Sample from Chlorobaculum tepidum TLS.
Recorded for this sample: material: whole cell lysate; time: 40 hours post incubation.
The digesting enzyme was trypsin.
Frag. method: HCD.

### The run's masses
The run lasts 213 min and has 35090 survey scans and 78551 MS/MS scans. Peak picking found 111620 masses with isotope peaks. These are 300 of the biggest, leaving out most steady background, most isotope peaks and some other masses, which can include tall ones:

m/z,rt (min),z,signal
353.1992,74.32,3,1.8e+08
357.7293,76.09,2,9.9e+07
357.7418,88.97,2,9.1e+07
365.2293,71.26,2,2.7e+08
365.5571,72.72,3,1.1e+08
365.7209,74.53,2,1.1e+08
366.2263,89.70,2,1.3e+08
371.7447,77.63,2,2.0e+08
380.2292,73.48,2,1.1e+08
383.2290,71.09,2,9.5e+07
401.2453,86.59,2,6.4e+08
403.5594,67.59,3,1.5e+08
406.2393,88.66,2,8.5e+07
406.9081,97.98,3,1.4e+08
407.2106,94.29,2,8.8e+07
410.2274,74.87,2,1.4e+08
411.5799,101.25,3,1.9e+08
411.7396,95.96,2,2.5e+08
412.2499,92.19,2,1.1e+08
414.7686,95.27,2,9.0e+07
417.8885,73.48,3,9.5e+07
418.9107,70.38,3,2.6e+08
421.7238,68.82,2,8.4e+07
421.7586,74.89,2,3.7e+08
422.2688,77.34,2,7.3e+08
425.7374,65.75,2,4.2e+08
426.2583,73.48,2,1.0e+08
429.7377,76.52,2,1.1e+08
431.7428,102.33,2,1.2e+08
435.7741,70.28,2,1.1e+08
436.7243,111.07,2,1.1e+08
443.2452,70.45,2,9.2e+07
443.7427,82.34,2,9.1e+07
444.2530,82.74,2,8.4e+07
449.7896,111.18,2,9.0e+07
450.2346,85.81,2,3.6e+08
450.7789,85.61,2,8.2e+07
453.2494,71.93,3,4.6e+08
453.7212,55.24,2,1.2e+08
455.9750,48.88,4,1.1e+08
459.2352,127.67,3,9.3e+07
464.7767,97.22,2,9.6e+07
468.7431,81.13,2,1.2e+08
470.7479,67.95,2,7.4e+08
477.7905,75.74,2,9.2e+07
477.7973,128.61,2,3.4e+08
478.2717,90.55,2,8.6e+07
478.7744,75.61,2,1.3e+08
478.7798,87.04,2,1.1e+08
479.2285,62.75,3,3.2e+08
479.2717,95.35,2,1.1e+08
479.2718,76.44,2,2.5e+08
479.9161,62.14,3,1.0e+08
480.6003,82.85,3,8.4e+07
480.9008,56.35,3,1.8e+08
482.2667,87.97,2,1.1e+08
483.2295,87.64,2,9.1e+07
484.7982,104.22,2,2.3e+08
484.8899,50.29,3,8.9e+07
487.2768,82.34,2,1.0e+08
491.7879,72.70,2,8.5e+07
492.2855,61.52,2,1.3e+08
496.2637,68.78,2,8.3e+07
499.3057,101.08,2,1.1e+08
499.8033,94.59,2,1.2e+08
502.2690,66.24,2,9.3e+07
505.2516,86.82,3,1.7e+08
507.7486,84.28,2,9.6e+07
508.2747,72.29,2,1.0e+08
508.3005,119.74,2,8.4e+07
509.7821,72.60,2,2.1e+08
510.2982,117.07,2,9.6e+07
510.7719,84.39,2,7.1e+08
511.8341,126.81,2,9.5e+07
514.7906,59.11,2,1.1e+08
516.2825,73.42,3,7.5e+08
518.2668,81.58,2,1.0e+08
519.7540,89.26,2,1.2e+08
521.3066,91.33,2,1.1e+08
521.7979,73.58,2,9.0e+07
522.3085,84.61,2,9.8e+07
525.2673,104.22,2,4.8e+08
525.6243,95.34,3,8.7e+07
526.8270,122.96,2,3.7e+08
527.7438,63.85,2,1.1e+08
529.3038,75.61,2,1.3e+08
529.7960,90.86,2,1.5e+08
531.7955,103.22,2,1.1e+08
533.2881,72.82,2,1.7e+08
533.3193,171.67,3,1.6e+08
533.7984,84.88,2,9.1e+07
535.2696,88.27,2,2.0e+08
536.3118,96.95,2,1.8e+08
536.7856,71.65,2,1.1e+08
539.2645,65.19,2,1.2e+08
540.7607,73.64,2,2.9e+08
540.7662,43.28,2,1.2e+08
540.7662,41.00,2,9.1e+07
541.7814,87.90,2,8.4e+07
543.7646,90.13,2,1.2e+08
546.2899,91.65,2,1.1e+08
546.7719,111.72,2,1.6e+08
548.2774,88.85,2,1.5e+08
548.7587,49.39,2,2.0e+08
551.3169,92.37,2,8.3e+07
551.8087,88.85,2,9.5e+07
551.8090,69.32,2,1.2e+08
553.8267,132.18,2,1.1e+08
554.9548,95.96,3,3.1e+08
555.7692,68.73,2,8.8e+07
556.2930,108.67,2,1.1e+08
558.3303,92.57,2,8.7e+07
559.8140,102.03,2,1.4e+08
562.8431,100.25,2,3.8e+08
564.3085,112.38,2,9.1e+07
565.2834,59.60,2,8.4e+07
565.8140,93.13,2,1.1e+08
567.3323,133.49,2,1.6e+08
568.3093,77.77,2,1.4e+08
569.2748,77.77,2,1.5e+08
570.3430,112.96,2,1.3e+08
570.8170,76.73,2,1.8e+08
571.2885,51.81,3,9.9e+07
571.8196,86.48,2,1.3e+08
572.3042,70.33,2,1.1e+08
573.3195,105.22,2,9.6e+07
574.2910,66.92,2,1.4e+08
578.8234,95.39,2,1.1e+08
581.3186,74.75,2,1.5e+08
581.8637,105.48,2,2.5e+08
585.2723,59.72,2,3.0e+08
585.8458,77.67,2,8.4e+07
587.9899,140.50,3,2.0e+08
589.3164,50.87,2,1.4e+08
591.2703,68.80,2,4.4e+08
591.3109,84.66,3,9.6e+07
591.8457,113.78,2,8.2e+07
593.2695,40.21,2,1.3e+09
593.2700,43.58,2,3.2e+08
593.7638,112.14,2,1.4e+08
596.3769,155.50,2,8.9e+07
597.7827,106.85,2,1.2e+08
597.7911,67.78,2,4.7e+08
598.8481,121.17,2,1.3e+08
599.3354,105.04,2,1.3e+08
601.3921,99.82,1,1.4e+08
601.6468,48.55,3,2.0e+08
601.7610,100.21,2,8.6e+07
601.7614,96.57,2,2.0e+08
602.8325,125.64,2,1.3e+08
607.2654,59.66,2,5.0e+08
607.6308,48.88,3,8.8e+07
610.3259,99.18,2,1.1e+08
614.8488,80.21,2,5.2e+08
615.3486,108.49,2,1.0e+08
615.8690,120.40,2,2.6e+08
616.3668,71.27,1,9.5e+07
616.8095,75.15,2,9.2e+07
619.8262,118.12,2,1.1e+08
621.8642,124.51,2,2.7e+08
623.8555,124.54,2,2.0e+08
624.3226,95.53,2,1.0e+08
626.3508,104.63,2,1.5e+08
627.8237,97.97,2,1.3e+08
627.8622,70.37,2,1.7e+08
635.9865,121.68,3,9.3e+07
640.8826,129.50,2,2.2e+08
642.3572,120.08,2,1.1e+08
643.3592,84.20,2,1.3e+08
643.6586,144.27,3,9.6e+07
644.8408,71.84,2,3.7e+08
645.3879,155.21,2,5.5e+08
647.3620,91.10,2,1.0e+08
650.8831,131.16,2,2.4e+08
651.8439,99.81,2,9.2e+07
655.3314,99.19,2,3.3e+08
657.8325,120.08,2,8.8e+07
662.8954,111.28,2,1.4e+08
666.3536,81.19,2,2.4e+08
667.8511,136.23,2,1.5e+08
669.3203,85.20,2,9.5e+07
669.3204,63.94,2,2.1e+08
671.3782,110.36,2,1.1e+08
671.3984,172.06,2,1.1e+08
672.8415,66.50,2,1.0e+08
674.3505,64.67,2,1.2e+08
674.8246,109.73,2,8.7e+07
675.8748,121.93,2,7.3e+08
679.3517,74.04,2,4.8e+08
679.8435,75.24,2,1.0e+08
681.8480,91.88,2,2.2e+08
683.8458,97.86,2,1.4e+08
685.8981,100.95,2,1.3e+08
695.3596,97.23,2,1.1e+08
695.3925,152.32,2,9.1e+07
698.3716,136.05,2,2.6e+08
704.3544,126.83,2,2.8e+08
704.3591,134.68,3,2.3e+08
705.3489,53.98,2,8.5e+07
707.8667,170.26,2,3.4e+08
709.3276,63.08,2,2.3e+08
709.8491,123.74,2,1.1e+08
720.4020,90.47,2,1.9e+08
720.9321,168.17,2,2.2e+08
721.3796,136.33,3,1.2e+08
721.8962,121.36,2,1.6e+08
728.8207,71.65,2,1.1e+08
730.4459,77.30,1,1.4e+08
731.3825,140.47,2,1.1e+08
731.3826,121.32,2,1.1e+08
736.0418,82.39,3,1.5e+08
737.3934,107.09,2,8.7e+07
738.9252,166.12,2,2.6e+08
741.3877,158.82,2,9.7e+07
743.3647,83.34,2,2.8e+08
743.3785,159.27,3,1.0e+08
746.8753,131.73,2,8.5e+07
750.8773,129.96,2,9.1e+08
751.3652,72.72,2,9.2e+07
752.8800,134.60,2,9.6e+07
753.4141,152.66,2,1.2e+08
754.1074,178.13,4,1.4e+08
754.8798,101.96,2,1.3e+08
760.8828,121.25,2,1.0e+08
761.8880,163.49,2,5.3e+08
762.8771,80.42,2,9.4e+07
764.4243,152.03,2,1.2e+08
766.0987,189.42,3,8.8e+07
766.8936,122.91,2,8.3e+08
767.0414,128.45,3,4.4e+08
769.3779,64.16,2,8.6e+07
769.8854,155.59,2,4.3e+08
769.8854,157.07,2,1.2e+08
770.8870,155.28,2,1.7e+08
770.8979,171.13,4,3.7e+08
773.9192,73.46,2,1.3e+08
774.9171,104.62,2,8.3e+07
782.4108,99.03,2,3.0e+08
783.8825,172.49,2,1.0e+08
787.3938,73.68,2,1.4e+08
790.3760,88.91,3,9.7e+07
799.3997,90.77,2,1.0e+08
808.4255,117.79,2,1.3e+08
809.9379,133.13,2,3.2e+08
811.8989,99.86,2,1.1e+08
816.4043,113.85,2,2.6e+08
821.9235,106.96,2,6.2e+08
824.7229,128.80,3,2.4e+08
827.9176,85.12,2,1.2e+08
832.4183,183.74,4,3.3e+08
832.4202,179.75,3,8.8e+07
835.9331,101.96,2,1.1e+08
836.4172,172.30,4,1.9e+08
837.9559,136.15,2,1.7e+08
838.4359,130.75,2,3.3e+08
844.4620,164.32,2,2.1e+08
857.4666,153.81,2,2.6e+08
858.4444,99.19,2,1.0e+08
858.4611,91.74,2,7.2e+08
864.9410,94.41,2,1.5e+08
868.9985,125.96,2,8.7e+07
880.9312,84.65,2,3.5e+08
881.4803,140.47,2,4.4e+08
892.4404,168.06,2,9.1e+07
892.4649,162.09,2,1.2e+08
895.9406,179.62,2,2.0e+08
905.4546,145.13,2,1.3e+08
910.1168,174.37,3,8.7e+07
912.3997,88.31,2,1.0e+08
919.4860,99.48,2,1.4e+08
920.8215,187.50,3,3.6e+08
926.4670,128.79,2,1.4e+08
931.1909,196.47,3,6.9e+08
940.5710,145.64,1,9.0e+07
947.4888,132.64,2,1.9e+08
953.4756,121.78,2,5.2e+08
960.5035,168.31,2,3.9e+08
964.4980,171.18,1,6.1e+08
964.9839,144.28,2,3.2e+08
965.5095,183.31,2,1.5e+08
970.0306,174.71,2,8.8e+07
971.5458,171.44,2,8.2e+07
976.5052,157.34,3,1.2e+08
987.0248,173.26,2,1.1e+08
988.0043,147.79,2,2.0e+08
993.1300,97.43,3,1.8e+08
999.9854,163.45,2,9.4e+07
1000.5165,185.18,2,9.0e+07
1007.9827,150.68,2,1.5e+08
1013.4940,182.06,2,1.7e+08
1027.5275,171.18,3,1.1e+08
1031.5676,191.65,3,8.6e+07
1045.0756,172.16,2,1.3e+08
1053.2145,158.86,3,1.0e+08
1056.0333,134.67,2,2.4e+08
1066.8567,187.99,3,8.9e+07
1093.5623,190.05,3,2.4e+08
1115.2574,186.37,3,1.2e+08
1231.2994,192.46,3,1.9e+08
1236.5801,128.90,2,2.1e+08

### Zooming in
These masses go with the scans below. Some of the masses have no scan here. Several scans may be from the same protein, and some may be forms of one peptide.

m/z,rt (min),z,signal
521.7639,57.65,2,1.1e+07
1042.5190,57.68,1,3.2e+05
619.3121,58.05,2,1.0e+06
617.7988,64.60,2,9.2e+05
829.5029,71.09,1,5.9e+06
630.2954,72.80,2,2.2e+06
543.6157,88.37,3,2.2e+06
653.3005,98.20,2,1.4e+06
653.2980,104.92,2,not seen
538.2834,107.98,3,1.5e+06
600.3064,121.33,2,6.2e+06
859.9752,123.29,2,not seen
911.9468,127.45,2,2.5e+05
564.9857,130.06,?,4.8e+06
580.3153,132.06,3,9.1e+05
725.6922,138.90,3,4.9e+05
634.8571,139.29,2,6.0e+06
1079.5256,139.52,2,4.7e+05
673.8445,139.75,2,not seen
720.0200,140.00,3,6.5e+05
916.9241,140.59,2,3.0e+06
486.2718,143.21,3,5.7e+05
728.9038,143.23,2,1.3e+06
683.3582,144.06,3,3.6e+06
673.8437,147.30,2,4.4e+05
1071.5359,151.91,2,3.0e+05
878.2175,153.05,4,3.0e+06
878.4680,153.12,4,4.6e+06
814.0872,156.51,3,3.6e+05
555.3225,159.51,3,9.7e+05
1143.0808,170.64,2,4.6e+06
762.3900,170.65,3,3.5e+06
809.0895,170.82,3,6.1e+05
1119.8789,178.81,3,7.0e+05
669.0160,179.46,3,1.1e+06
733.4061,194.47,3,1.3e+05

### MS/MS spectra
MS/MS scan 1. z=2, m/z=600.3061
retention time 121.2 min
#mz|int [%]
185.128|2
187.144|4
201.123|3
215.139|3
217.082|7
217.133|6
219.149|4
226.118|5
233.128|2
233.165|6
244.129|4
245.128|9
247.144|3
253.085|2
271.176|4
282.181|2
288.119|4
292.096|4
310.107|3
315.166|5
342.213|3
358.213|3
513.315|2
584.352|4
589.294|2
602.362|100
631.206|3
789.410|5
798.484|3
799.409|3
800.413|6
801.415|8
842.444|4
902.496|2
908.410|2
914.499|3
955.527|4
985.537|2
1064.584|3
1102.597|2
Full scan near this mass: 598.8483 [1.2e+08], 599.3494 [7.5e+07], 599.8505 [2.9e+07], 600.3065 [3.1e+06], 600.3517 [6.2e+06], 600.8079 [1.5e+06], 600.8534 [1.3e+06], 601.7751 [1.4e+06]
Top hit: TDAISYFINR, probability 90%
Marked peaks: [(799.41, "y6"), (217.08, "b2"), (288.12, "b3")]

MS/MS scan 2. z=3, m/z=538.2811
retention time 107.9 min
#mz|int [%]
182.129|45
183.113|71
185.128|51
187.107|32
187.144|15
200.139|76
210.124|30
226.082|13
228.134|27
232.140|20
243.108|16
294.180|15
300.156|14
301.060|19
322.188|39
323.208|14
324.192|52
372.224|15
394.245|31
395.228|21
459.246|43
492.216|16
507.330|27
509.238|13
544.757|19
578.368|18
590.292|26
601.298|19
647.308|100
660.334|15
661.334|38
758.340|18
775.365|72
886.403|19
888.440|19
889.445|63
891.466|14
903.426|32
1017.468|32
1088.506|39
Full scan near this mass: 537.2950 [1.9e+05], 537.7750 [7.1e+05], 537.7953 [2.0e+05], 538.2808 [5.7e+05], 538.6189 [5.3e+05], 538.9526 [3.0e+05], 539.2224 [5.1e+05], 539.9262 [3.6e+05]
Top hit: QVLALANQQGMHFR, probability 90%
Marked peaks: [(322.19, "y2"), (459.25, "y3"), (590.29, "y4"), (647.31, "y5"), (775.37, "y6"), (903.43, "y7"), (1017.47, "y8"), (509.24, "y8++"), (1088.51, "y9"), (544.76, "y9++"), (601.30, "y10++"), (228.13, "b2"), (758.34, "y6-NH3"), (886.40, "y7-NH3"), (210.12, "b2-H2O"), (323.21, "b3-H2O"), (324.19, "b3-NH3"), (394.25, "b4-H2O"), (395.23, "b4-NH3"), (507.33, "b5-H2O"), (578.37, "b6-H2O"), (200.14, "a2"), (185.13, "int. LA"), (243.11, "int. NQ")]

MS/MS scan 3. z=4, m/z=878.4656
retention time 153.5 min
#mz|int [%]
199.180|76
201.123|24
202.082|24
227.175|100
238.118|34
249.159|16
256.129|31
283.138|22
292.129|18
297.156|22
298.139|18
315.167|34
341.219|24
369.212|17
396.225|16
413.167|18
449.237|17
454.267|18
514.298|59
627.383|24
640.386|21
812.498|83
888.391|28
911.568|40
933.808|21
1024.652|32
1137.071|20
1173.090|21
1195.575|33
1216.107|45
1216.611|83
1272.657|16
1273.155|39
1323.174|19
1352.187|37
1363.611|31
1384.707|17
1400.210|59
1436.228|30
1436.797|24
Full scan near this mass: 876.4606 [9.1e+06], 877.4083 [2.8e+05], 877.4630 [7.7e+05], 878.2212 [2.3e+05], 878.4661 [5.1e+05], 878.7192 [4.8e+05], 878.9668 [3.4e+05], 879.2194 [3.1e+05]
Top hit: ILVN(deam)SIAPGTISAYSGRDEEPEADLVGKIPLER, probability 25% / ILVNSIAPGTISAYSGRDEEPEADLVGKIPLER selected as M+1, probability 15%
Marked peaks (best match): [(514.30, "y4"), (627.38, "y5"), (812.50, "y7"), (911.57, "y8"), (1024.65, "y9"), (1436.80, "y13"), (1137.07, "y20++"), (1216.11, "y22++"), (1272.66, "y23++"), (1323.17, "y24++"), (1400.21, "y26++"), (933.81, "y26+++"), (227.18, "b2"), (199.18, "a2"), (201.12, "int. SI"), (238.12, "int. PGT-H2O"), (256.13, "int. PGT"), (298.14, "int. PEA"), (369.21, "int. SIAP"), (413.17, "int. PEAD"), (1216.61, "y22++ 13C"), (1273.16, "y23++ 13C")]

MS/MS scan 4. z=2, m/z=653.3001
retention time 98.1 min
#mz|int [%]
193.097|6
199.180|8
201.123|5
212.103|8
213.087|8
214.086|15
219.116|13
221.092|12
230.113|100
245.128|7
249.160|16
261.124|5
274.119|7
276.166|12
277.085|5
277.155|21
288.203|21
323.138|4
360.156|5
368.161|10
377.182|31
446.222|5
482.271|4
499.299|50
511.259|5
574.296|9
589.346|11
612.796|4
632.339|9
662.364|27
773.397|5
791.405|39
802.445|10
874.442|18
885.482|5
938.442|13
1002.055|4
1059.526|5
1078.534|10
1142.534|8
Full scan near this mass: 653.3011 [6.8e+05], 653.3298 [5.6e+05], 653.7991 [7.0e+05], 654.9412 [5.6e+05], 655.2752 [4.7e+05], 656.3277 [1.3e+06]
Top hit: YGFM(ox)EYPNIR, probability 99%
Marked peaks: [(288.20, "y2"), (499.30, "y4"), (662.36, "y5"), (791.41, "y6"), (938.44, "y7"), (1142.53, "y9"), (221.09, "b2"), (368.16, "b3"), (482.27, "y4-NH3"), (773.40, "y6-H2O"), (874.44, "y7-CH4SO"), (1078.53, "y9-CH4SO"), (193.10, "a2")]

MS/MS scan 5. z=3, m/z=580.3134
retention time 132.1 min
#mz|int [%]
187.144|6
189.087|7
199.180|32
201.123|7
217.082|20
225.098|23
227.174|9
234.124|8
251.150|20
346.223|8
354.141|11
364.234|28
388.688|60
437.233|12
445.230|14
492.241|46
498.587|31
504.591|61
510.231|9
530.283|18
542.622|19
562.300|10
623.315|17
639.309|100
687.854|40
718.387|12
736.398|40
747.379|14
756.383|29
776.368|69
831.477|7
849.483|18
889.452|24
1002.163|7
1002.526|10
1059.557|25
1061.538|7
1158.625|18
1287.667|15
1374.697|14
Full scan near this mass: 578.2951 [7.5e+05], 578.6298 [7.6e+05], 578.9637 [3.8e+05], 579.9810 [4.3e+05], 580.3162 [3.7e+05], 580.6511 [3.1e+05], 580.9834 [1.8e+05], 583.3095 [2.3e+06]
Top hit: ILHSEVGLLHFSTER selected as M+1, probability 99%
Marked peaks: [(492.24, "y4"), (639.31, "y5"), (776.37, "y6"), (388.69, "y6++"), (889.45, "y7"), (445.23, "y7++"), (1059.56, "y9"), (530.28, "y9++"), (1158.63, "y10"), (1287.67, "y11"), (1374.70, "y12"), (687.85, "y12++"), (756.38, "y13++"), (504.59, "y13+++"), (227.17, "b2"), (364.23, "b3"), (736.40, "b7"), (849.48, "b8"), (747.38, "y13-H2O++"), (346.22, "b3-H2O"), (562.30, "b5-H2O"), (718.39, "b7-H2O"), (831.48, "b8-H2O"), (199.18, "a2"), (189.09, "int. ST"), (217.08, "int. SE"), (225.10, "int. HS"), (251.15, "int. LH"), (354.14, "int. HSE")]

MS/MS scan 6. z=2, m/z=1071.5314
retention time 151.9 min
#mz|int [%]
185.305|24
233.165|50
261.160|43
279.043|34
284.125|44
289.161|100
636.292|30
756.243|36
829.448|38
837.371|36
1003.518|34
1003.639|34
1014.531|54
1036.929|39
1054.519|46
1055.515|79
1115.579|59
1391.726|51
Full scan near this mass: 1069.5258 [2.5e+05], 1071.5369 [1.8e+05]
Top hit: FLMETEYITGQVINVDGGR, probability 90%
Marked peaks: [(289.16, "y3"), (829.45, "y8"), (1014.53, "y10"), (1115.58, "y11"), (1391.73, "y13"), (261.16, "b2"), (233.17, "a2")]

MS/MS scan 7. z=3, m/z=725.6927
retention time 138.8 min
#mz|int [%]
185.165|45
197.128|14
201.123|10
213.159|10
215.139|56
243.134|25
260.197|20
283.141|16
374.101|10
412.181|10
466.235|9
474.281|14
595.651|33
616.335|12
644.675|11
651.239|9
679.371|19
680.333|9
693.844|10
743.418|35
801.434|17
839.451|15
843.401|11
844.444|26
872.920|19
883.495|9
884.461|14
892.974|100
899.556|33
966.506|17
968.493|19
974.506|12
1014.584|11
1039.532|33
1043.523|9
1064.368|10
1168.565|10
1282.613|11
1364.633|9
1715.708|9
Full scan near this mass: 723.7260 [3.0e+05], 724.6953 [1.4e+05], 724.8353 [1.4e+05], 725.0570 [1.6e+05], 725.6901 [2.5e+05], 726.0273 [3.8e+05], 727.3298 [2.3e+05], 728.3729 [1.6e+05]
Top hit: VIEM(ox)DADFSHDPASIASLIK, probability 60%
Marked peaks: [(260.20, "y2"), (899.56, "y9"), (1014.58, "y10"), (213.16, "b2"), (185.17, "a2")]

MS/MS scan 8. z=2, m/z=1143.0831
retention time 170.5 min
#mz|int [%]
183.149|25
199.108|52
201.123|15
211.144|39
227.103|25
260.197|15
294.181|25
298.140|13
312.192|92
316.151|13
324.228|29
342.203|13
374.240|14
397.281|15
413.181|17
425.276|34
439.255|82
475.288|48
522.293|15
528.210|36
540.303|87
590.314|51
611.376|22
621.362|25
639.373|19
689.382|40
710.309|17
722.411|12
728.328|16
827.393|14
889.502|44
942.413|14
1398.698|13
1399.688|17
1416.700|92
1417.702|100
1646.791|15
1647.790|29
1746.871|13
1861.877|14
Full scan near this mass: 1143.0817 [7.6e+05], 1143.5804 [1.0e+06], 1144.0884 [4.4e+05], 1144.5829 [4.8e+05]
Top hit: TPLLDVTEPEWDSLVDTNLK, probability 99%
Marked peaks: [(260.20, "y2"), (374.24, "y3"), (475.29, "y4"), (590.31, "y5"), (689.38, "y6"), (889.50, "y8"), (1416.70, "y12"), (1646.79, "y14"), (199.11, "b2"), (312.19, "b3"), (425.28, "b4"), (540.30, "b5"), (639.37, "b6"), (1398.70, "y12-H2O"), (294.18, "b3-H2O"), (522.29, "b5-H2O"), (621.36, "b6-H2O"), (722.41, "b7-H2O"), (397.28, "a4"), (611.38, "a6"), (183.15, "int. PL-CO"), (201.12, "int. VT"), (211.14, "int. PL"), (227.10, "int. EP"), (298.14, "int. DVT-H2O"), (316.15, "int. DVT"), (324.23, "int. PLL"), (342.20, "int. LLD"), (413.18, "int. PEW"), (439.26, "int. PLLD"), (528.21, "int. PEWD"), (728.33, "int. PEWDSL"), (1417.70, "y12 13C"), (1647.79, "y14 13C")]

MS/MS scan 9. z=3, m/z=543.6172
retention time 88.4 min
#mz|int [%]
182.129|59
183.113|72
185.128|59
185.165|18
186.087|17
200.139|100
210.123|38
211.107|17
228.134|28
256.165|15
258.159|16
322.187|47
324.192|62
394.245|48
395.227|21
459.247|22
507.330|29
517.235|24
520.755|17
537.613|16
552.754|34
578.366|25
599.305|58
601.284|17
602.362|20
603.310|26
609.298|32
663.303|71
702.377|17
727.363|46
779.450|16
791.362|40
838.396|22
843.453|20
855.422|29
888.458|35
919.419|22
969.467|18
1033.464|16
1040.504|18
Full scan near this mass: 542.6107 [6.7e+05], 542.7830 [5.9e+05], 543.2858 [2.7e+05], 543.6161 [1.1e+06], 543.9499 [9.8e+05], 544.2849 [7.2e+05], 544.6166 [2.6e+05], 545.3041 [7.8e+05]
Relative to scan 2, this peptide measures about 16.01 Da heavier. Shared peaks include scan 2's b2, y2 and y3. Moved by the same mass, divided by the ion's charge: that scan's y5 to 663.30, y6 to 791.36, y7 to 919.42, y8 to 1033.46, y8++ to 517.24.
Top hit: QVLALANQQGM(ox)HFR, probability 99%
Marked peaks: [(322.19, "y2"), (459.25, "y3"), (663.30, "y5"), (791.36, "y6"), (919.42, "y7"), (1033.46, "y8"), (517.24, "y8++"), (552.75, "y9++"), (609.30, "y10++"), (228.13, "b2"), (599.31, "y5-CH4SO"), (727.36, "y6-CH4SO"), (855.42, "y7-CH4SO"), (969.47, "y8-CH4SO"), (1040.50, "y9-CH4SO"), (520.76, "y9-CH4SO++"), (210.12, "b2-H2O"), (211.11, "b2-NH3"), (324.19, "b3-NH3"), (394.25, "b4-H2O"), (395.23, "b4-NH3"), (507.33, "b5-H2O"), (578.37, "b6-H2O"), (200.14, "a2"), (537.61, "precursor-H2O+++"), (185.13, "int. LA"), (186.09, "int. AN"), (256.17, "int. ALA")]

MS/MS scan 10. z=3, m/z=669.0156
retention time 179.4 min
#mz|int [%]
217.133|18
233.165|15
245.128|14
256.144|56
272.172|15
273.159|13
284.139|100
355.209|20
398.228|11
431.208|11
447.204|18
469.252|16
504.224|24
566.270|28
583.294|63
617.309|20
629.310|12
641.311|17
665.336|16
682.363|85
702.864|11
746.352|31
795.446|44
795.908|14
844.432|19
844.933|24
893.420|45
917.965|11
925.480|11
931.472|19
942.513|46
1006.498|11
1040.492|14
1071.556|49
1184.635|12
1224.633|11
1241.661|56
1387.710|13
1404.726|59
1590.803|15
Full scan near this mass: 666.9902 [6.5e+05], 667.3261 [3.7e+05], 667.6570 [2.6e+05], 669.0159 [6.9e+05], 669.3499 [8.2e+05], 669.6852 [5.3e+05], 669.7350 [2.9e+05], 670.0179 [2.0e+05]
Top hit: AVFPWYGLEFLVNNHAK, probability 99%
Marked peaks: [(355.21, "y3"), (469.25, "y4"), (583.29, "y5"), (682.36, "y6"), (795.45, "y7"), (398.23, "y7++"), (942.51, "y8"), (1071.56, "y9"), (1184.64, "y10"), (1241.66, "y11"), (1404.73, "y12"), (702.86, "y12++"), (1590.80, "y13"), (795.91, "y13++"), (844.43, "y14++"), (917.97, "y15++"), (566.27, "y5-NH3"), (665.34, "y6-NH3"), (925.48, "y8-NH3"), (1224.63, "y11-NH3"), (1387.71, "y12-NH3"), (217.13, "int. FP-CO"), (245.13, "int. FP"), (256.14, "int. PW-CO"), (284.14, "int. PW"), (431.21, "int. FPW"), (447.20, "int. PWY"), (504.22, "int. PWYG"), (617.31, "int. PWYGL"), (746.35, "int. PWYGLE"), (844.93, "y14++ 13C")]

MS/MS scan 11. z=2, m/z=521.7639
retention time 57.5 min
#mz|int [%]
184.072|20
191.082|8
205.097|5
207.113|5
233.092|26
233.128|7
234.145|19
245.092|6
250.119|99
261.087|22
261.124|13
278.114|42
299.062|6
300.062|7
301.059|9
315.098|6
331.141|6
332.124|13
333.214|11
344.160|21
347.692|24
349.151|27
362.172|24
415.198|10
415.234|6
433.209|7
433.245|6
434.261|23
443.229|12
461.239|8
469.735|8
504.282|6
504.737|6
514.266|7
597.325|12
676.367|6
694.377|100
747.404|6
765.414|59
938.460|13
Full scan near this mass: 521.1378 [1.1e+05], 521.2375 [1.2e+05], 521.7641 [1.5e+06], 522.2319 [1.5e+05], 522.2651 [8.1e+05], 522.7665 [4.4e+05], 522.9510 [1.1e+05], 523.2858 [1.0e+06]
Top hit: NYAPYTVSK, probability 99%
Marked peaks: [(234.15, "y2"), (333.21, "y3"), (434.26, "y4"), (597.33, "y5"), (694.38, "y6"), (347.69, "y6++"), (765.41, "y7"), (278.11, "b2"), (349.15, "b3"), (676.37, "y6-H2O"), (747.40, "y7-H2O"), (261.09, "b2-NH3"), (331.14, "b3-H2O"), (332.12, "b3-NH3"), (250.12, "a2"), (233.13, "int. PY-CO"), (261.12, "int. PY"), (344.16, "int. PYT-H2O"), (362.17, "int. PYT"), (433.21, "int. APYT"), (461.24, "int. PYTV")]

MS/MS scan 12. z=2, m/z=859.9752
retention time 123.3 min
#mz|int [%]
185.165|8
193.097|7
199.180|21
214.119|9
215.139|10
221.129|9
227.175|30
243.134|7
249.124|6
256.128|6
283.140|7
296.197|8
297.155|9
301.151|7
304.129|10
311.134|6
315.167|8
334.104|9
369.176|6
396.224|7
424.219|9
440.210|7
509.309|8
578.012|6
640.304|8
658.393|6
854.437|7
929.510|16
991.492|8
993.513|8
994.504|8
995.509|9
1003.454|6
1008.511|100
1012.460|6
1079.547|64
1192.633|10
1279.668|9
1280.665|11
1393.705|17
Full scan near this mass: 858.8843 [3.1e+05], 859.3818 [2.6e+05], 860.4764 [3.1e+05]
Top hit: ILVNSIAPGTISAYSGR, probability 99%
Marked peaks: [(640.30, "y6"), (854.44, "y8"), (1008.51, "y10"), (1079.55, "y11"), (1192.63, "y12"), (1279.67, "y13"), (1393.71, "y14"), (227.18, "b2"), (991.49, "y10-NH3"), (509.31, "b5-H2O"), (199.18, "a2"), (214.12, "int. VN"), (215.14, "int. TI"), (256.13, "int. PGT"), (283.14, "int. VNS-H2O"), (297.16, "int. NSI-H2O"), (301.15, "int. VNS"), (315.17, "int. NSI"), (1280.67, "y13 13C")]

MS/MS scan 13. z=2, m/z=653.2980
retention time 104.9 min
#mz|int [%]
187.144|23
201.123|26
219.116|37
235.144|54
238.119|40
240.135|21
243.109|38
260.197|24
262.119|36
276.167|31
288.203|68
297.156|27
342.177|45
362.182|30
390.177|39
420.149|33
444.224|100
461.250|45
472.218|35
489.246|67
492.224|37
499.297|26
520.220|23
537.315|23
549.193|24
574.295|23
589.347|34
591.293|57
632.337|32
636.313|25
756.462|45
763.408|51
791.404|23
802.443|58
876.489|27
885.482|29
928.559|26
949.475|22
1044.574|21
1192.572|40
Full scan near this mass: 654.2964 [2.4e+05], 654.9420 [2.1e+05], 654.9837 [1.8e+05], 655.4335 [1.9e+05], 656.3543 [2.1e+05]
Same precursor as scan 4, but 7 min later. The peaks in common include that scan's y2, y4 and y6.
Top hit: YGFM(ox)EYPNIR, probability 90%
Marked peaks: [(288.20, "y2"), (499.30, "y4"), (791.40, "y6")]

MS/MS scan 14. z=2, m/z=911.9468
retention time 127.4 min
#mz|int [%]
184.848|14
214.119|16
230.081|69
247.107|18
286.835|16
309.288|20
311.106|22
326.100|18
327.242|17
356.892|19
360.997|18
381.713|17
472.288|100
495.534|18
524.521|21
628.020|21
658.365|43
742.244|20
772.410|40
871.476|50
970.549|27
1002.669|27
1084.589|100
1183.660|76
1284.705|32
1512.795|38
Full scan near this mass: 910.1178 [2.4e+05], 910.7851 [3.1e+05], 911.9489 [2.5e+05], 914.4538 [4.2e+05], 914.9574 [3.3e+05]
Top hit: YM(ox)NNTVNVVNWPLSR, probability 99%
Marked peaks: [(472.29, "y4"), (658.37, "y5"), (772.41, "y6"), (871.48, "y7"), (970.55, "y8"), (1084.59, "y9"), (1183.66, "y10"), (1284.71, "y11"), (1512.80, "y13"), (311.11, "b2"), (247.11, "b2-CH4SO"), (214.12, "int. VN")]

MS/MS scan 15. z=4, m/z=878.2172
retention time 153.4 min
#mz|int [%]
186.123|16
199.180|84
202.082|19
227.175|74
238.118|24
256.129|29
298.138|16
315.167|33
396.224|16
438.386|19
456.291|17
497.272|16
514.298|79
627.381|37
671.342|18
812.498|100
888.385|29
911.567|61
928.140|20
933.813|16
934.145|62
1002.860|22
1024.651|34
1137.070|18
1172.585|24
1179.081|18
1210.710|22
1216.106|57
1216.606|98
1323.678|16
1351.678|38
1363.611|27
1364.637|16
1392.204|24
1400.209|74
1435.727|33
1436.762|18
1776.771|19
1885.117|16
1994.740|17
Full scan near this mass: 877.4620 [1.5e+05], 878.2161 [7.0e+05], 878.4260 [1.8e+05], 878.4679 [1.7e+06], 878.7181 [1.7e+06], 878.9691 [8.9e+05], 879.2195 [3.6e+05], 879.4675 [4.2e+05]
Top hit: ILVNSIAPGTISAYSGRDEEPEADLVGKIPLER, probability 90%
Marked peaks: [(514.30, "y4"), (627.38, "y5"), (812.50, "y7"), (911.57, "y8"), (456.29, "y8++"), (1024.65, "y9"), (1210.71, "y11"), (1137.07, "y20++"), (1172.59, "y21++"), (1216.11, "y22++"), (1351.68, "y25++"), (1400.21, "y26++"), (933.81, "y26+++"), (1435.73, "y27++"), (227.18, "b2"), (497.27, "y4-NH3"), (199.18, "a2"), (186.12, "int. GK"), (202.08, "int. NS"), (238.12, "int. PGT-H2O"), (256.13, "int. PGT"), (298.14, "int. PEA"), (315.17, "int. NSI"), (1216.61, "y22++ 13C")]

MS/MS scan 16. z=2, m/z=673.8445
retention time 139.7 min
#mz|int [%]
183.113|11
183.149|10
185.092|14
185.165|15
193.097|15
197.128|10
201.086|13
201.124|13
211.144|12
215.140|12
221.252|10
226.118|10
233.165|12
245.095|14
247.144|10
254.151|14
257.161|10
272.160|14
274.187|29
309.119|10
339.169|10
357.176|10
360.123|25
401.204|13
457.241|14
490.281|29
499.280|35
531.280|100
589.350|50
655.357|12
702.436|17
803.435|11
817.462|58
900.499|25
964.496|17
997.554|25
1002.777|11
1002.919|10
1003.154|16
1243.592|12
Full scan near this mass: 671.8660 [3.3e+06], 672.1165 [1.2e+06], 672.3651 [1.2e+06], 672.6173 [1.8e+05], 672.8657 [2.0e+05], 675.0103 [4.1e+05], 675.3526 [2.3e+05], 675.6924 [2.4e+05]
Top hit: LGDPM(ox)DIVMAIR, probability 99%
Marked peaks: [(490.28, "y4"), (589.35, "y5"), (702.44, "y6"), (817.46, "y7"), (964.50, "y8"), (531.28, "y9++"), (900.50, "y8-CH4SO"), (997.55, "y9-CH4SO"), (499.28, "y9-CH4SO++"), (360.12, "int. DPM(ox)")]

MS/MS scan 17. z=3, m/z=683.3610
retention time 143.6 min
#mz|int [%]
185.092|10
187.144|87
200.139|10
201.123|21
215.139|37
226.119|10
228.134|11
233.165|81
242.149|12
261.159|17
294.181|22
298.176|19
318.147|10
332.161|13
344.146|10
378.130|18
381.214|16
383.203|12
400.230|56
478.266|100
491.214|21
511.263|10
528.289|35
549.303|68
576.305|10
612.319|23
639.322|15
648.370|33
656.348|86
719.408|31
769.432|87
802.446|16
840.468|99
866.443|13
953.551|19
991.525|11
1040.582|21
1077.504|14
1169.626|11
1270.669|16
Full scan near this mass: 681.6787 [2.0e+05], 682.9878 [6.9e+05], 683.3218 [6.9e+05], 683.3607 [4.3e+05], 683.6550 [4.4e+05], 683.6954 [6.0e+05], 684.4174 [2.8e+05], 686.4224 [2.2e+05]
Top hit: TLTVSEFTESLAIQQPQR, probability 99%
Marked peaks: [(400.23, "y3"), (528.29, "y4"), (656.35, "y5"), (769.43, "y6"), (840.47, "y7"), (953.55, "y8"), (1040.58, "y9"), (1169.63, "y10"), (1270.67, "y11"), (215.14, "b2"), (383.20, "y3-NH3"), (511.26, "y4-NH3"), (639.32, "y5-NH3"), (298.18, "b3-H2O"), (1077.50, "b10-H2O"), (187.14, "a2"), (201.12, "int. TV"), (226.12, "int. QP"), (242.15, "int. IQ")]

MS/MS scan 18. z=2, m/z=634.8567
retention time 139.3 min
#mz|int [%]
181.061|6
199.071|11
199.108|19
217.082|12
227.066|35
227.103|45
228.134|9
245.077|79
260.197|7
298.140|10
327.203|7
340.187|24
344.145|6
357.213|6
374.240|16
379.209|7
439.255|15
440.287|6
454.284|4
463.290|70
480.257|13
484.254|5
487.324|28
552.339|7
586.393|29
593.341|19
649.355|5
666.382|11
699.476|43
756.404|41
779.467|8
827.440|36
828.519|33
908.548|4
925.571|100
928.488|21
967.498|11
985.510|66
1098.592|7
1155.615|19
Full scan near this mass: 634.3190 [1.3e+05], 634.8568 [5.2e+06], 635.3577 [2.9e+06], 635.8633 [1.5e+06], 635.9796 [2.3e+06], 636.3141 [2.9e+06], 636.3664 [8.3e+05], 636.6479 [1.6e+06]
Top hit: LGLGTAYLTGFR, probability 99%
Marked peaks: [(379.21, "y3"), (480.26, "y4"), (593.34, "y5"), (756.40, "y6"), (827.44, "y7"), (928.49, "y8"), (985.51, "y9"), (1098.59, "y10"), (1155.62, "y11"), (967.50, "y9-H2O"), (484.25, "y9-H2O++"), (228.13, "int. GLG")]
Probable co-eluting peptide: EDVPEIVLNLK, 2+, precursor 634.86. Ions: b2 245.08, y2 260.20, b3 344.15, y3 374.24, y4 487.32, y5 586.39, y6 699.48, y7 828.52, y8 925.57

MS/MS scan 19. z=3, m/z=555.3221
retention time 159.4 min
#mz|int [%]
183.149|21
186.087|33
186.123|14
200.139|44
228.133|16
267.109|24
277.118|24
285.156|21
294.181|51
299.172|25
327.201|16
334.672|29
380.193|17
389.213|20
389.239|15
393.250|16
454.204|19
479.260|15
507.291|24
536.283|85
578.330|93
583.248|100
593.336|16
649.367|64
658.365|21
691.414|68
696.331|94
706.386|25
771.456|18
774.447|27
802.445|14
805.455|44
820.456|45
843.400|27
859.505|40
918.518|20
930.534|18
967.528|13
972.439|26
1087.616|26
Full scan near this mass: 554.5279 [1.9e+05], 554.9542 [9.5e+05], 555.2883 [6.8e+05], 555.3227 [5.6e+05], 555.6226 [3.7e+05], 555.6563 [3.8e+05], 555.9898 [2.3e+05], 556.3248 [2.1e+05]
Top hit: NLVIHEVPIIFVDR, probability 99%
Marked peaks: [(389.21, "y3"), (536.28, "y4"), (649.37, "y5"), (859.51, "y7"), (1087.62, "y9"), (228.13, "b2"), (327.20, "b3"), (706.39, "b6"), (805.46, "b7"), (200.14, "a2"), (380.19, "int. IHE"), (479.26, "int. VIHE")]
Probable co-eluting peptide: STQHEIFELANVFK, 3+, precursor 554.95. Ions: y2 294.18, y3 393.25, b4 454.20, y4 507.29, y5 578.33, b5 583.25, y6 691.41, b6 696.33, y7 820.46, b7 843.40, y8 967.53, b8 972.44

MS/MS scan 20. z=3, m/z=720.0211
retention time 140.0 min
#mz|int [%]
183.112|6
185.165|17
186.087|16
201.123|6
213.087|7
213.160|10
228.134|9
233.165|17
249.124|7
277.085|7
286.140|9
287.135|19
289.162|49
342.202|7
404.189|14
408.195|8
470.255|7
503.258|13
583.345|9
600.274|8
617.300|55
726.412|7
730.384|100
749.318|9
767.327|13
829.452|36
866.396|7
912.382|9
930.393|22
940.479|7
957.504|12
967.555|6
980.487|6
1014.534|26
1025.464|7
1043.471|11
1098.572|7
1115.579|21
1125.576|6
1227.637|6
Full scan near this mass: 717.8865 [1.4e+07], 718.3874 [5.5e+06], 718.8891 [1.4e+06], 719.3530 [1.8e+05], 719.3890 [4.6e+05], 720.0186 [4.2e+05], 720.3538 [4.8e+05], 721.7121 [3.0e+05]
Relative to scan 6, this peptide measures about 15.99 Da heavier. The peaks in common include scan 6's y3, y8, y10 and y11.
Top hit: FLM(ox)ETEYITGQVINVDGGR, probability 99%
Marked peaks: [(289.16, "y3"), (404.19, "y4"), (503.26, "y5"), (617.30, "y6"), (730.38, "y7"), (829.45, "y8"), (957.50, "y9"), (1014.53, "y10"), (1115.58, "y11"), (408.20, "b3"), (767.33, "b6"), (930.39, "b7"), (1043.47, "b8"), (600.27, "y6-NH3"), (940.48, "y9-NH3"), (470.26, "y9-H2O++"), (749.32, "b6-H2O"), (866.40, "b7-CH4SO"), (912.38, "b7-H2O"), (1025.46, "b8-H2O"), (233.17, "a2"), (185.17, "int. VI-CO"), (186.09, "int. GQ"), (213.16, "int. VI"), (228.13, "int. QV"), (277.09, "int. M(ox)E"), (287.14, "int. TGQ")]

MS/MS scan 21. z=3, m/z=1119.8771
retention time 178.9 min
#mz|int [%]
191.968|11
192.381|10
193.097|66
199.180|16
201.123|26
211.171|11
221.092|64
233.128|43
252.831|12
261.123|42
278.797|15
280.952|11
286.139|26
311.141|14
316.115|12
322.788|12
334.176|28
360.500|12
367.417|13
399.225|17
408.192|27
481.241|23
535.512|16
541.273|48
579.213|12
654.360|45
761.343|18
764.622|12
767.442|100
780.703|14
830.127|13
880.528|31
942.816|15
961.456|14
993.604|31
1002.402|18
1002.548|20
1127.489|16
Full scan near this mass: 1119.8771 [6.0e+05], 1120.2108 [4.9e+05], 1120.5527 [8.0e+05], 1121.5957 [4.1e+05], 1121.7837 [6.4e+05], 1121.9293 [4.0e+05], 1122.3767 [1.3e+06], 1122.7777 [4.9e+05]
Top hit: no confident match

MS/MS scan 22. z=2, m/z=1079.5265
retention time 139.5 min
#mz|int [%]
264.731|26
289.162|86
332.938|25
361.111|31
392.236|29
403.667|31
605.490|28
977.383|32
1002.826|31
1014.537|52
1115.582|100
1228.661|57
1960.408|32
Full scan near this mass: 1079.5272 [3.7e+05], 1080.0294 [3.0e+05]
The same neutral mass as scan 20, at another charge. The peaks in common include scan 20's y3, y10 and y11.
Top hit: FLM(ox)ETEYITGQVINVDGGR, probability 60%
Marked peaks: [(289.16, "y3"), (1014.54, "y10"), (1115.58, "y11"), (1228.66, "y12")]

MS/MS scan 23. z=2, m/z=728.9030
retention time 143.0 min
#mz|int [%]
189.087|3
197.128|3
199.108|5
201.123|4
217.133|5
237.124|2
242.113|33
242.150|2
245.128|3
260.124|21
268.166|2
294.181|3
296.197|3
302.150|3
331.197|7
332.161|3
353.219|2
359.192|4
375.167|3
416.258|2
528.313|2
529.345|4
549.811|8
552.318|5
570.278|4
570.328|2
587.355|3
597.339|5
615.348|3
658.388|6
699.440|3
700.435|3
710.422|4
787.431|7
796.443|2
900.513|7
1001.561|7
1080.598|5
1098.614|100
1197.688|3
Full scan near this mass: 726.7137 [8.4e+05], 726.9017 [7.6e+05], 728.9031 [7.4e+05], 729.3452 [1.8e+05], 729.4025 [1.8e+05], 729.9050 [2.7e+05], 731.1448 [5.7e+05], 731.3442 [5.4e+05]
Top hit: TSAVPTIEELIQR, probability 99%
Marked peaks: [(416.26, "y3"), (529.35, "y4"), (658.39, "y5"), (787.43, "y6"), (900.51, "y7"), (1001.56, "y8"), (1098.61, "y9"), (549.81, "y9++"), (1197.69, "y10"), (189.09, "b2"), (260.12, "b3"), (359.19, "b4"), (1080.60, "y9-H2O"), (242.11, "b3-H2O"), (331.20, "a4"), (197.13, "int. VP"), (199.11, "int. PT"), (242.15, "int. IQ"), (268.17, "int. AVP"), (570.28, "int. PTIEE")]

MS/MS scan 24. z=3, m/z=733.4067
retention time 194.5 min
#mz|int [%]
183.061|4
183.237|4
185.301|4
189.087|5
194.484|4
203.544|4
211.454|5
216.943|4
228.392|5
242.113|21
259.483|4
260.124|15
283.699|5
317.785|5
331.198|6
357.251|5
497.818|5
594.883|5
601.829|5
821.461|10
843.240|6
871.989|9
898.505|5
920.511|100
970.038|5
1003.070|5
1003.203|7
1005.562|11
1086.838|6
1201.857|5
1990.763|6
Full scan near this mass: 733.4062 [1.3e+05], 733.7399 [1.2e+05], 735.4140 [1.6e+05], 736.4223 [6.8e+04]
Against scan 23, the neutral mass is about 741.41 Da heavier. Recurring here: scan 23's b2 and b3. Moved by the same mass, divided by the ion's charge: scan 23's y9++ to 920.51 (y15++ here).
Top hit: TSAVPTIEELIQRLEEITR, probability 90%
Marked peaks: [(821.46, "y13++"), (871.99, "y14++"), (920.51, "y15++"), (970.04, "y16++"), (1005.56, "y17++"), (189.09, "b2"), (260.12, "b3"), (898.51, "y7-H2O"), (242.11, "b3-H2O")]

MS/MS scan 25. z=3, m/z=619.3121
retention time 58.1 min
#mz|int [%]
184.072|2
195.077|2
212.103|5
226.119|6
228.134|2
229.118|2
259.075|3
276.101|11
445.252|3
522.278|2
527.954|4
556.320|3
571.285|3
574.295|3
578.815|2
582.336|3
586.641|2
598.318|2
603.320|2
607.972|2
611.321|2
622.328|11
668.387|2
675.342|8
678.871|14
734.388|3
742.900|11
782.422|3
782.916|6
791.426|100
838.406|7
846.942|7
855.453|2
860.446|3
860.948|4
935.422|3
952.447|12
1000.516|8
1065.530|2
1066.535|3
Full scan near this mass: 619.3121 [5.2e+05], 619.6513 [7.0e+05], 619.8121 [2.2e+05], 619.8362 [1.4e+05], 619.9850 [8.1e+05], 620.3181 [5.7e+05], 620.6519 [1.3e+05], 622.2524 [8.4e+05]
Top hit: no reliable match

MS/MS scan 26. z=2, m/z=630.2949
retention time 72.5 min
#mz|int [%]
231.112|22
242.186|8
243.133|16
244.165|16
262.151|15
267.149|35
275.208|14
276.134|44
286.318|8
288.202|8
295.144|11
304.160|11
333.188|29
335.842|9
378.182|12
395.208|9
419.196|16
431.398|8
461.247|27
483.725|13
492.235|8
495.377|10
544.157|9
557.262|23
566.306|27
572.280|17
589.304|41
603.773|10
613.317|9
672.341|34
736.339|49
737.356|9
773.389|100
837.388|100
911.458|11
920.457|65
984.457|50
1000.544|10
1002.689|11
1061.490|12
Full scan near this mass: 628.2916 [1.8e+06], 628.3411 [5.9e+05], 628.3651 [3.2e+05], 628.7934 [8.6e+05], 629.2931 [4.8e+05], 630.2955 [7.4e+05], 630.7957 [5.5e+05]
Top hit: GAFFTM(ox)QQASR, probability 99%
Marked peaks: [(262.15, "y2"), (333.19, "y3"), (461.25, "y4"), (589.30, "y5"), (736.34, "y6"), (837.39, "y7"), (419.20, "y7++"), (984.46, "y8"), (276.13, "b3"), (572.28, "y5-NH3"), (672.34, "y6-CH4SO"), (773.39, "y7-CH4SO"), (920.46, "y8-CH4SO"), (483.73, "y8-H2O++"), (557.26, "y9-H2O++"), (267.15, "int. FF-CO"), (295.14, "int. FF")]

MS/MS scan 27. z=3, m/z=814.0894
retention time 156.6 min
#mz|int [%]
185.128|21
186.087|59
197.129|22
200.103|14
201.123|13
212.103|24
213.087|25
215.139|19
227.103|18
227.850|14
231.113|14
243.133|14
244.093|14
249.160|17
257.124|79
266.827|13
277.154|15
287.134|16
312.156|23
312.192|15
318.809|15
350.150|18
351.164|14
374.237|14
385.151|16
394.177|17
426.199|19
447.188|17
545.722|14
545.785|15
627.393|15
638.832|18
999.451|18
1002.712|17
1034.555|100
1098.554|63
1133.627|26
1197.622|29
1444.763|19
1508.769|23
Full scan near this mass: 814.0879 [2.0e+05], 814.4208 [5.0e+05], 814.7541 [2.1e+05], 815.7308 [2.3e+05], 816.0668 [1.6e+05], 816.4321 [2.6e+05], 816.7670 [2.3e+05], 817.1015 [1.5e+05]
Top hit: GQAIYLTANPDVVPMALLHNM(ox)R, probability 55% / GQAIYLTANPDVVPM(ox)ALLHNMR, probability 35%
The site of the modification is ambiguous.
Marked peaks (best match): [(287.13, "y4++"), (1098.55, "y9"), (1197.62, "y10"), (1508.77, "y13"), (186.09, "b2"), (257.12, "b3"), (1034.56, "y9-CH4SO"), (1133.63, "y10-CH4SO"), (1444.76, "y13-CH4SO"), (312.16, "int. PDV"), (426.20, "int. NPDV")]

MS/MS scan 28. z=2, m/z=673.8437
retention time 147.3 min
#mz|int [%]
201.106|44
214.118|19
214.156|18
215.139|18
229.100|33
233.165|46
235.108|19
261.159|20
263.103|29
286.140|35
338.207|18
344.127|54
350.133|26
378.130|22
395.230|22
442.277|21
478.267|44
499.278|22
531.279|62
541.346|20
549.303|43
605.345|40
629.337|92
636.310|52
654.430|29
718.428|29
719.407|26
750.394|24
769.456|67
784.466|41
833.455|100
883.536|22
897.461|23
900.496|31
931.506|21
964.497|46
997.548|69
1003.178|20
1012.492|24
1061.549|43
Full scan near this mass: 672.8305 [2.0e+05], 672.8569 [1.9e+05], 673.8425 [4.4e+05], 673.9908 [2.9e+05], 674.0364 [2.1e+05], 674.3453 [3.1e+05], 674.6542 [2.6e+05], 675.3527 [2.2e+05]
Top hit: LGDPMDIVM(ox)AIR, probability 90%
Marked peaks: [(605.35, "y5"), (718.43, "y6"), (833.46, "y7"), (964.50, "y8"), (1061.55, "y9"), (531.28, "y9++"), (286.14, "b3"), (442.28, "y4-CH4SO"), (541.35, "y5-CH4SO"), (654.43, "y6-CH4SO"), (769.46, "y7-CH4SO"), (900.50, "y8-CH4SO"), (997.55, "y9-CH4SO"), (499.28, "y9-CH4SO++"), (344.13, "int. DPM")]

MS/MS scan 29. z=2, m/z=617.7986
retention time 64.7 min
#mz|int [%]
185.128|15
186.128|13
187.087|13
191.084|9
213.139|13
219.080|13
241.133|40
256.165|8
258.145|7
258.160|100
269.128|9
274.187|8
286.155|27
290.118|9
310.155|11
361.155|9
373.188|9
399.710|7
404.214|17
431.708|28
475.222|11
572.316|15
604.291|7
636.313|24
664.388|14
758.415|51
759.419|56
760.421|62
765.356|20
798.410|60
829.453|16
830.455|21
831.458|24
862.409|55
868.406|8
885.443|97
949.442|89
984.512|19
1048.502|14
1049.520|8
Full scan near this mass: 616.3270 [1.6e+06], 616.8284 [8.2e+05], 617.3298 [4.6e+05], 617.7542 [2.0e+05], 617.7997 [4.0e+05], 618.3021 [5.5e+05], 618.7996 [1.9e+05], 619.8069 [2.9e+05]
Top hit: WVSPESQM(ox)VR, probability 99%
Marked peaks: [(274.19, "y2"), (636.31, "y5"), (765.36, "y6"), (862.41, "y7"), (431.71, "y7++"), (949.44, "y8"), (475.22, "y8++"), (1048.50, "y9"), (286.16, "b2"), (373.19, "b3"), (572.32, "y5-CH4SO"), (798.41, "y7-CH4SO"), (399.71, "y7-CH4SO++"), (885.44, "y8-CH4SO"), (984.51, "y9-CH4SO"), (258.16, "a2")]

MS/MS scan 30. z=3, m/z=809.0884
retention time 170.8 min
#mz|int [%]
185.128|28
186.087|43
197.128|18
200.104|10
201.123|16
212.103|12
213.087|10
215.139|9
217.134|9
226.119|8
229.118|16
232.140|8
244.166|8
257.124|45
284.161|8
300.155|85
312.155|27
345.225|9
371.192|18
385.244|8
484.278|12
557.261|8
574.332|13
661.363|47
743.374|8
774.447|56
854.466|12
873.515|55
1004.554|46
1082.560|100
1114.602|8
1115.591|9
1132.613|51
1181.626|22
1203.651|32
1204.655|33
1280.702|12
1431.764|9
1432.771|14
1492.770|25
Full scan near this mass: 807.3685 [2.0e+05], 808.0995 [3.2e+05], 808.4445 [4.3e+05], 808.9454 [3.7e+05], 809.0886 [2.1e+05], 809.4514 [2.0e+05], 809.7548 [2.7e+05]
Top hit: GQAIYLTANPDVVPMALLHNMR selected as M+1, probability 90%
Marked peaks: [(557.26, "y4"), (854.47, "y7"), (1082.56, "y9"), (1181.63, "y10"), (1280.70, "y11"), (1492.77, "y13"), (186.09, "b2"), (257.12, "b3"), (312.16, "int. PDV")]

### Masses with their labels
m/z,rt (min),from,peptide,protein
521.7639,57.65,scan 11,NYAPYTVSK,"3-oxoacyl-(Acyl-carrier-protein) reductase, putative (Q8KBM0)"
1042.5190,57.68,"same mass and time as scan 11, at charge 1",NYAPYTVSK,"3-oxoacyl-(Acyl-carrier-protein) reductase, putative (Q8KBM0)"
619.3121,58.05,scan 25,unknown,-
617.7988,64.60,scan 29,WVSPESQM(ox)VR,"3-oxoacyl-(Acyl-carrier-protein) reductase, putative (Q8KBM0)"
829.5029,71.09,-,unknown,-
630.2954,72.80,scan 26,GAFFTM(ox)QQASR,"3-oxoacyl-(Acyl-carrier-protein) reductase, putative (Q8KBM0)"
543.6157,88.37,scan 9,QVLALANQQGM(ox)HFR,kup
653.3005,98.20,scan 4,YGFM(ox)EYPNIR,kup
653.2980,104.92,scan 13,YGFM(ox)EYPNIR,kup
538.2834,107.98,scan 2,QVLALANQQGMHFR,kup
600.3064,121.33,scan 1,TDAISYFINR,kup
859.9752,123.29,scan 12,ILVNSIAPGTISAYSGR,"3-oxoacyl-(Acyl-carrier-protein) reductase, putative (Q8KBM0)"
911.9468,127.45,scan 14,YM(ox)NNTVNVVNWPLSR,Dolichol-phosphate mannosyltransferase (Q8KAY2)
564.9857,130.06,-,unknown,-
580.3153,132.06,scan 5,ILHSEVGLLHFSTER selected as M+1,kup
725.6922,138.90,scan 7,VIEM(ox)DADFSHDPASIASLIK (uncertain),"Dolichol-phosphate mannosyltransferase (Q8KAY2), if the peptide is right"
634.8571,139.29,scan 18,LGLGTAYLTGFR,Dolichol-phosphate mannosyltransferase (Q8KAY2)
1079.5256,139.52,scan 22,FLM(ox)ETEYITGQVINVDGGR (uncertain),"3-oxoacyl-(Acyl-carrier-protein) reductase, putative (Q8KBM0), if the peptide is right"
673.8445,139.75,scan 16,LGDPM(ox)DIVMAIR,"3-oxoacyl-(Acyl-carrier-protein) reductase, putative (Q8KBM0)"
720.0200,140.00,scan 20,FLM(ox)ETEYITGQVINVDGGR,"3-oxoacyl-(Acyl-carrier-protein) reductase, putative (Q8KBM0)"
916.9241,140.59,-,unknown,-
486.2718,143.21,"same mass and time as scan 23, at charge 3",TSAVPTIEELIQR,xseB
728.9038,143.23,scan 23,TSAVPTIEELIQR,xseB
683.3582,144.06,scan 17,TLTVSEFTESLAIQQPQR,kup
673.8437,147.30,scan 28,LGDPMDIVM(ox)AIR,"3-oxoacyl-(Acyl-carrier-protein) reductase, putative (Q8KBM0)"
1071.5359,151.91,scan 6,FLMETEYITGQVINVDGGR,"3-oxoacyl-(Acyl-carrier-protein) reductase, putative (Q8KBM0)"
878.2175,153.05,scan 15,ILVNSIAPGTISAYSGRDEEPEADLVGKIPLER,"3-oxoacyl-(Acyl-carrier-protein) reductase, putative (Q8KBM0)"
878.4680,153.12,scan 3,ILVN(deam)SIAPGTISAYSGRDEEPEADLVGKIPLER (only a guess),"3-oxoacyl-(Acyl-carrier-protein) reductase, putative (Q8KBM0), if the peptide is right"
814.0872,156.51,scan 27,GQAIYLTANPDVVPMALLHNM(ox)R (site uncertain),kup
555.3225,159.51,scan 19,NLVIHEVPIIFVDR,Dolichol-phosphate mannosyltransferase (Q8KAY2)
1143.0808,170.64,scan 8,TPLLDVTEPEWDSLVDTNLK,"3-oxoacyl-(Acyl-carrier-protein) reductase, putative (Q8KBM0)"
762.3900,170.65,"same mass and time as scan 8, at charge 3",TPLLDVTEPEWDSLVDTNLK,"3-oxoacyl-(Acyl-carrier-protein) reductase, putative (Q8KBM0)"
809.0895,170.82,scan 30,GQAIYLTANPDVVPMALLHNMR selected as M+1,kup
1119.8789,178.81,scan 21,unknown,-
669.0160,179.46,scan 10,AVFPWYGLEFLVNNHAK,kup
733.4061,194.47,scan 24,TSAVPTIEELIQRLEEITR,xseB

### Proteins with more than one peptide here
- Scans 1, 2, 4, 5, 9, 10, 13, 17, 27 and 30: 7 peptides of Probable potassium transport system protein Kup (kup, Q8KAT2). These scans cover residues 188-204, 446-463, 466-487, 491-505 and 531-564 of its 613 residues.
- Scans 6, 8, 11, 12, 15, 16, 20, 26, 28 and 29: 8 peptides of 3-oxoacyl-(Acyl-carrier-protein) reductase, putative (CT1766, Q8KBM0). These scans cover residues 53-62, 98-128, 153-161 and 179-242 of its 245 residues. Scans 3 and 22 may belong here too.
- Scans 14, 18 and 19: 3 peptides of Dolichol-phosphate mannosyltransferase (CT2018, Q8KAY2). These scans cover residues 70-81, 123-137 and 198-211 of its 242 residues. Scan 7 may belong here too.
- Scans 23 and 24: 2 peptides of Exodeoxyribonuclease 7 small subunit (xseB, Q8KAE9). These scans cover residues 9-27 of its 95 residues.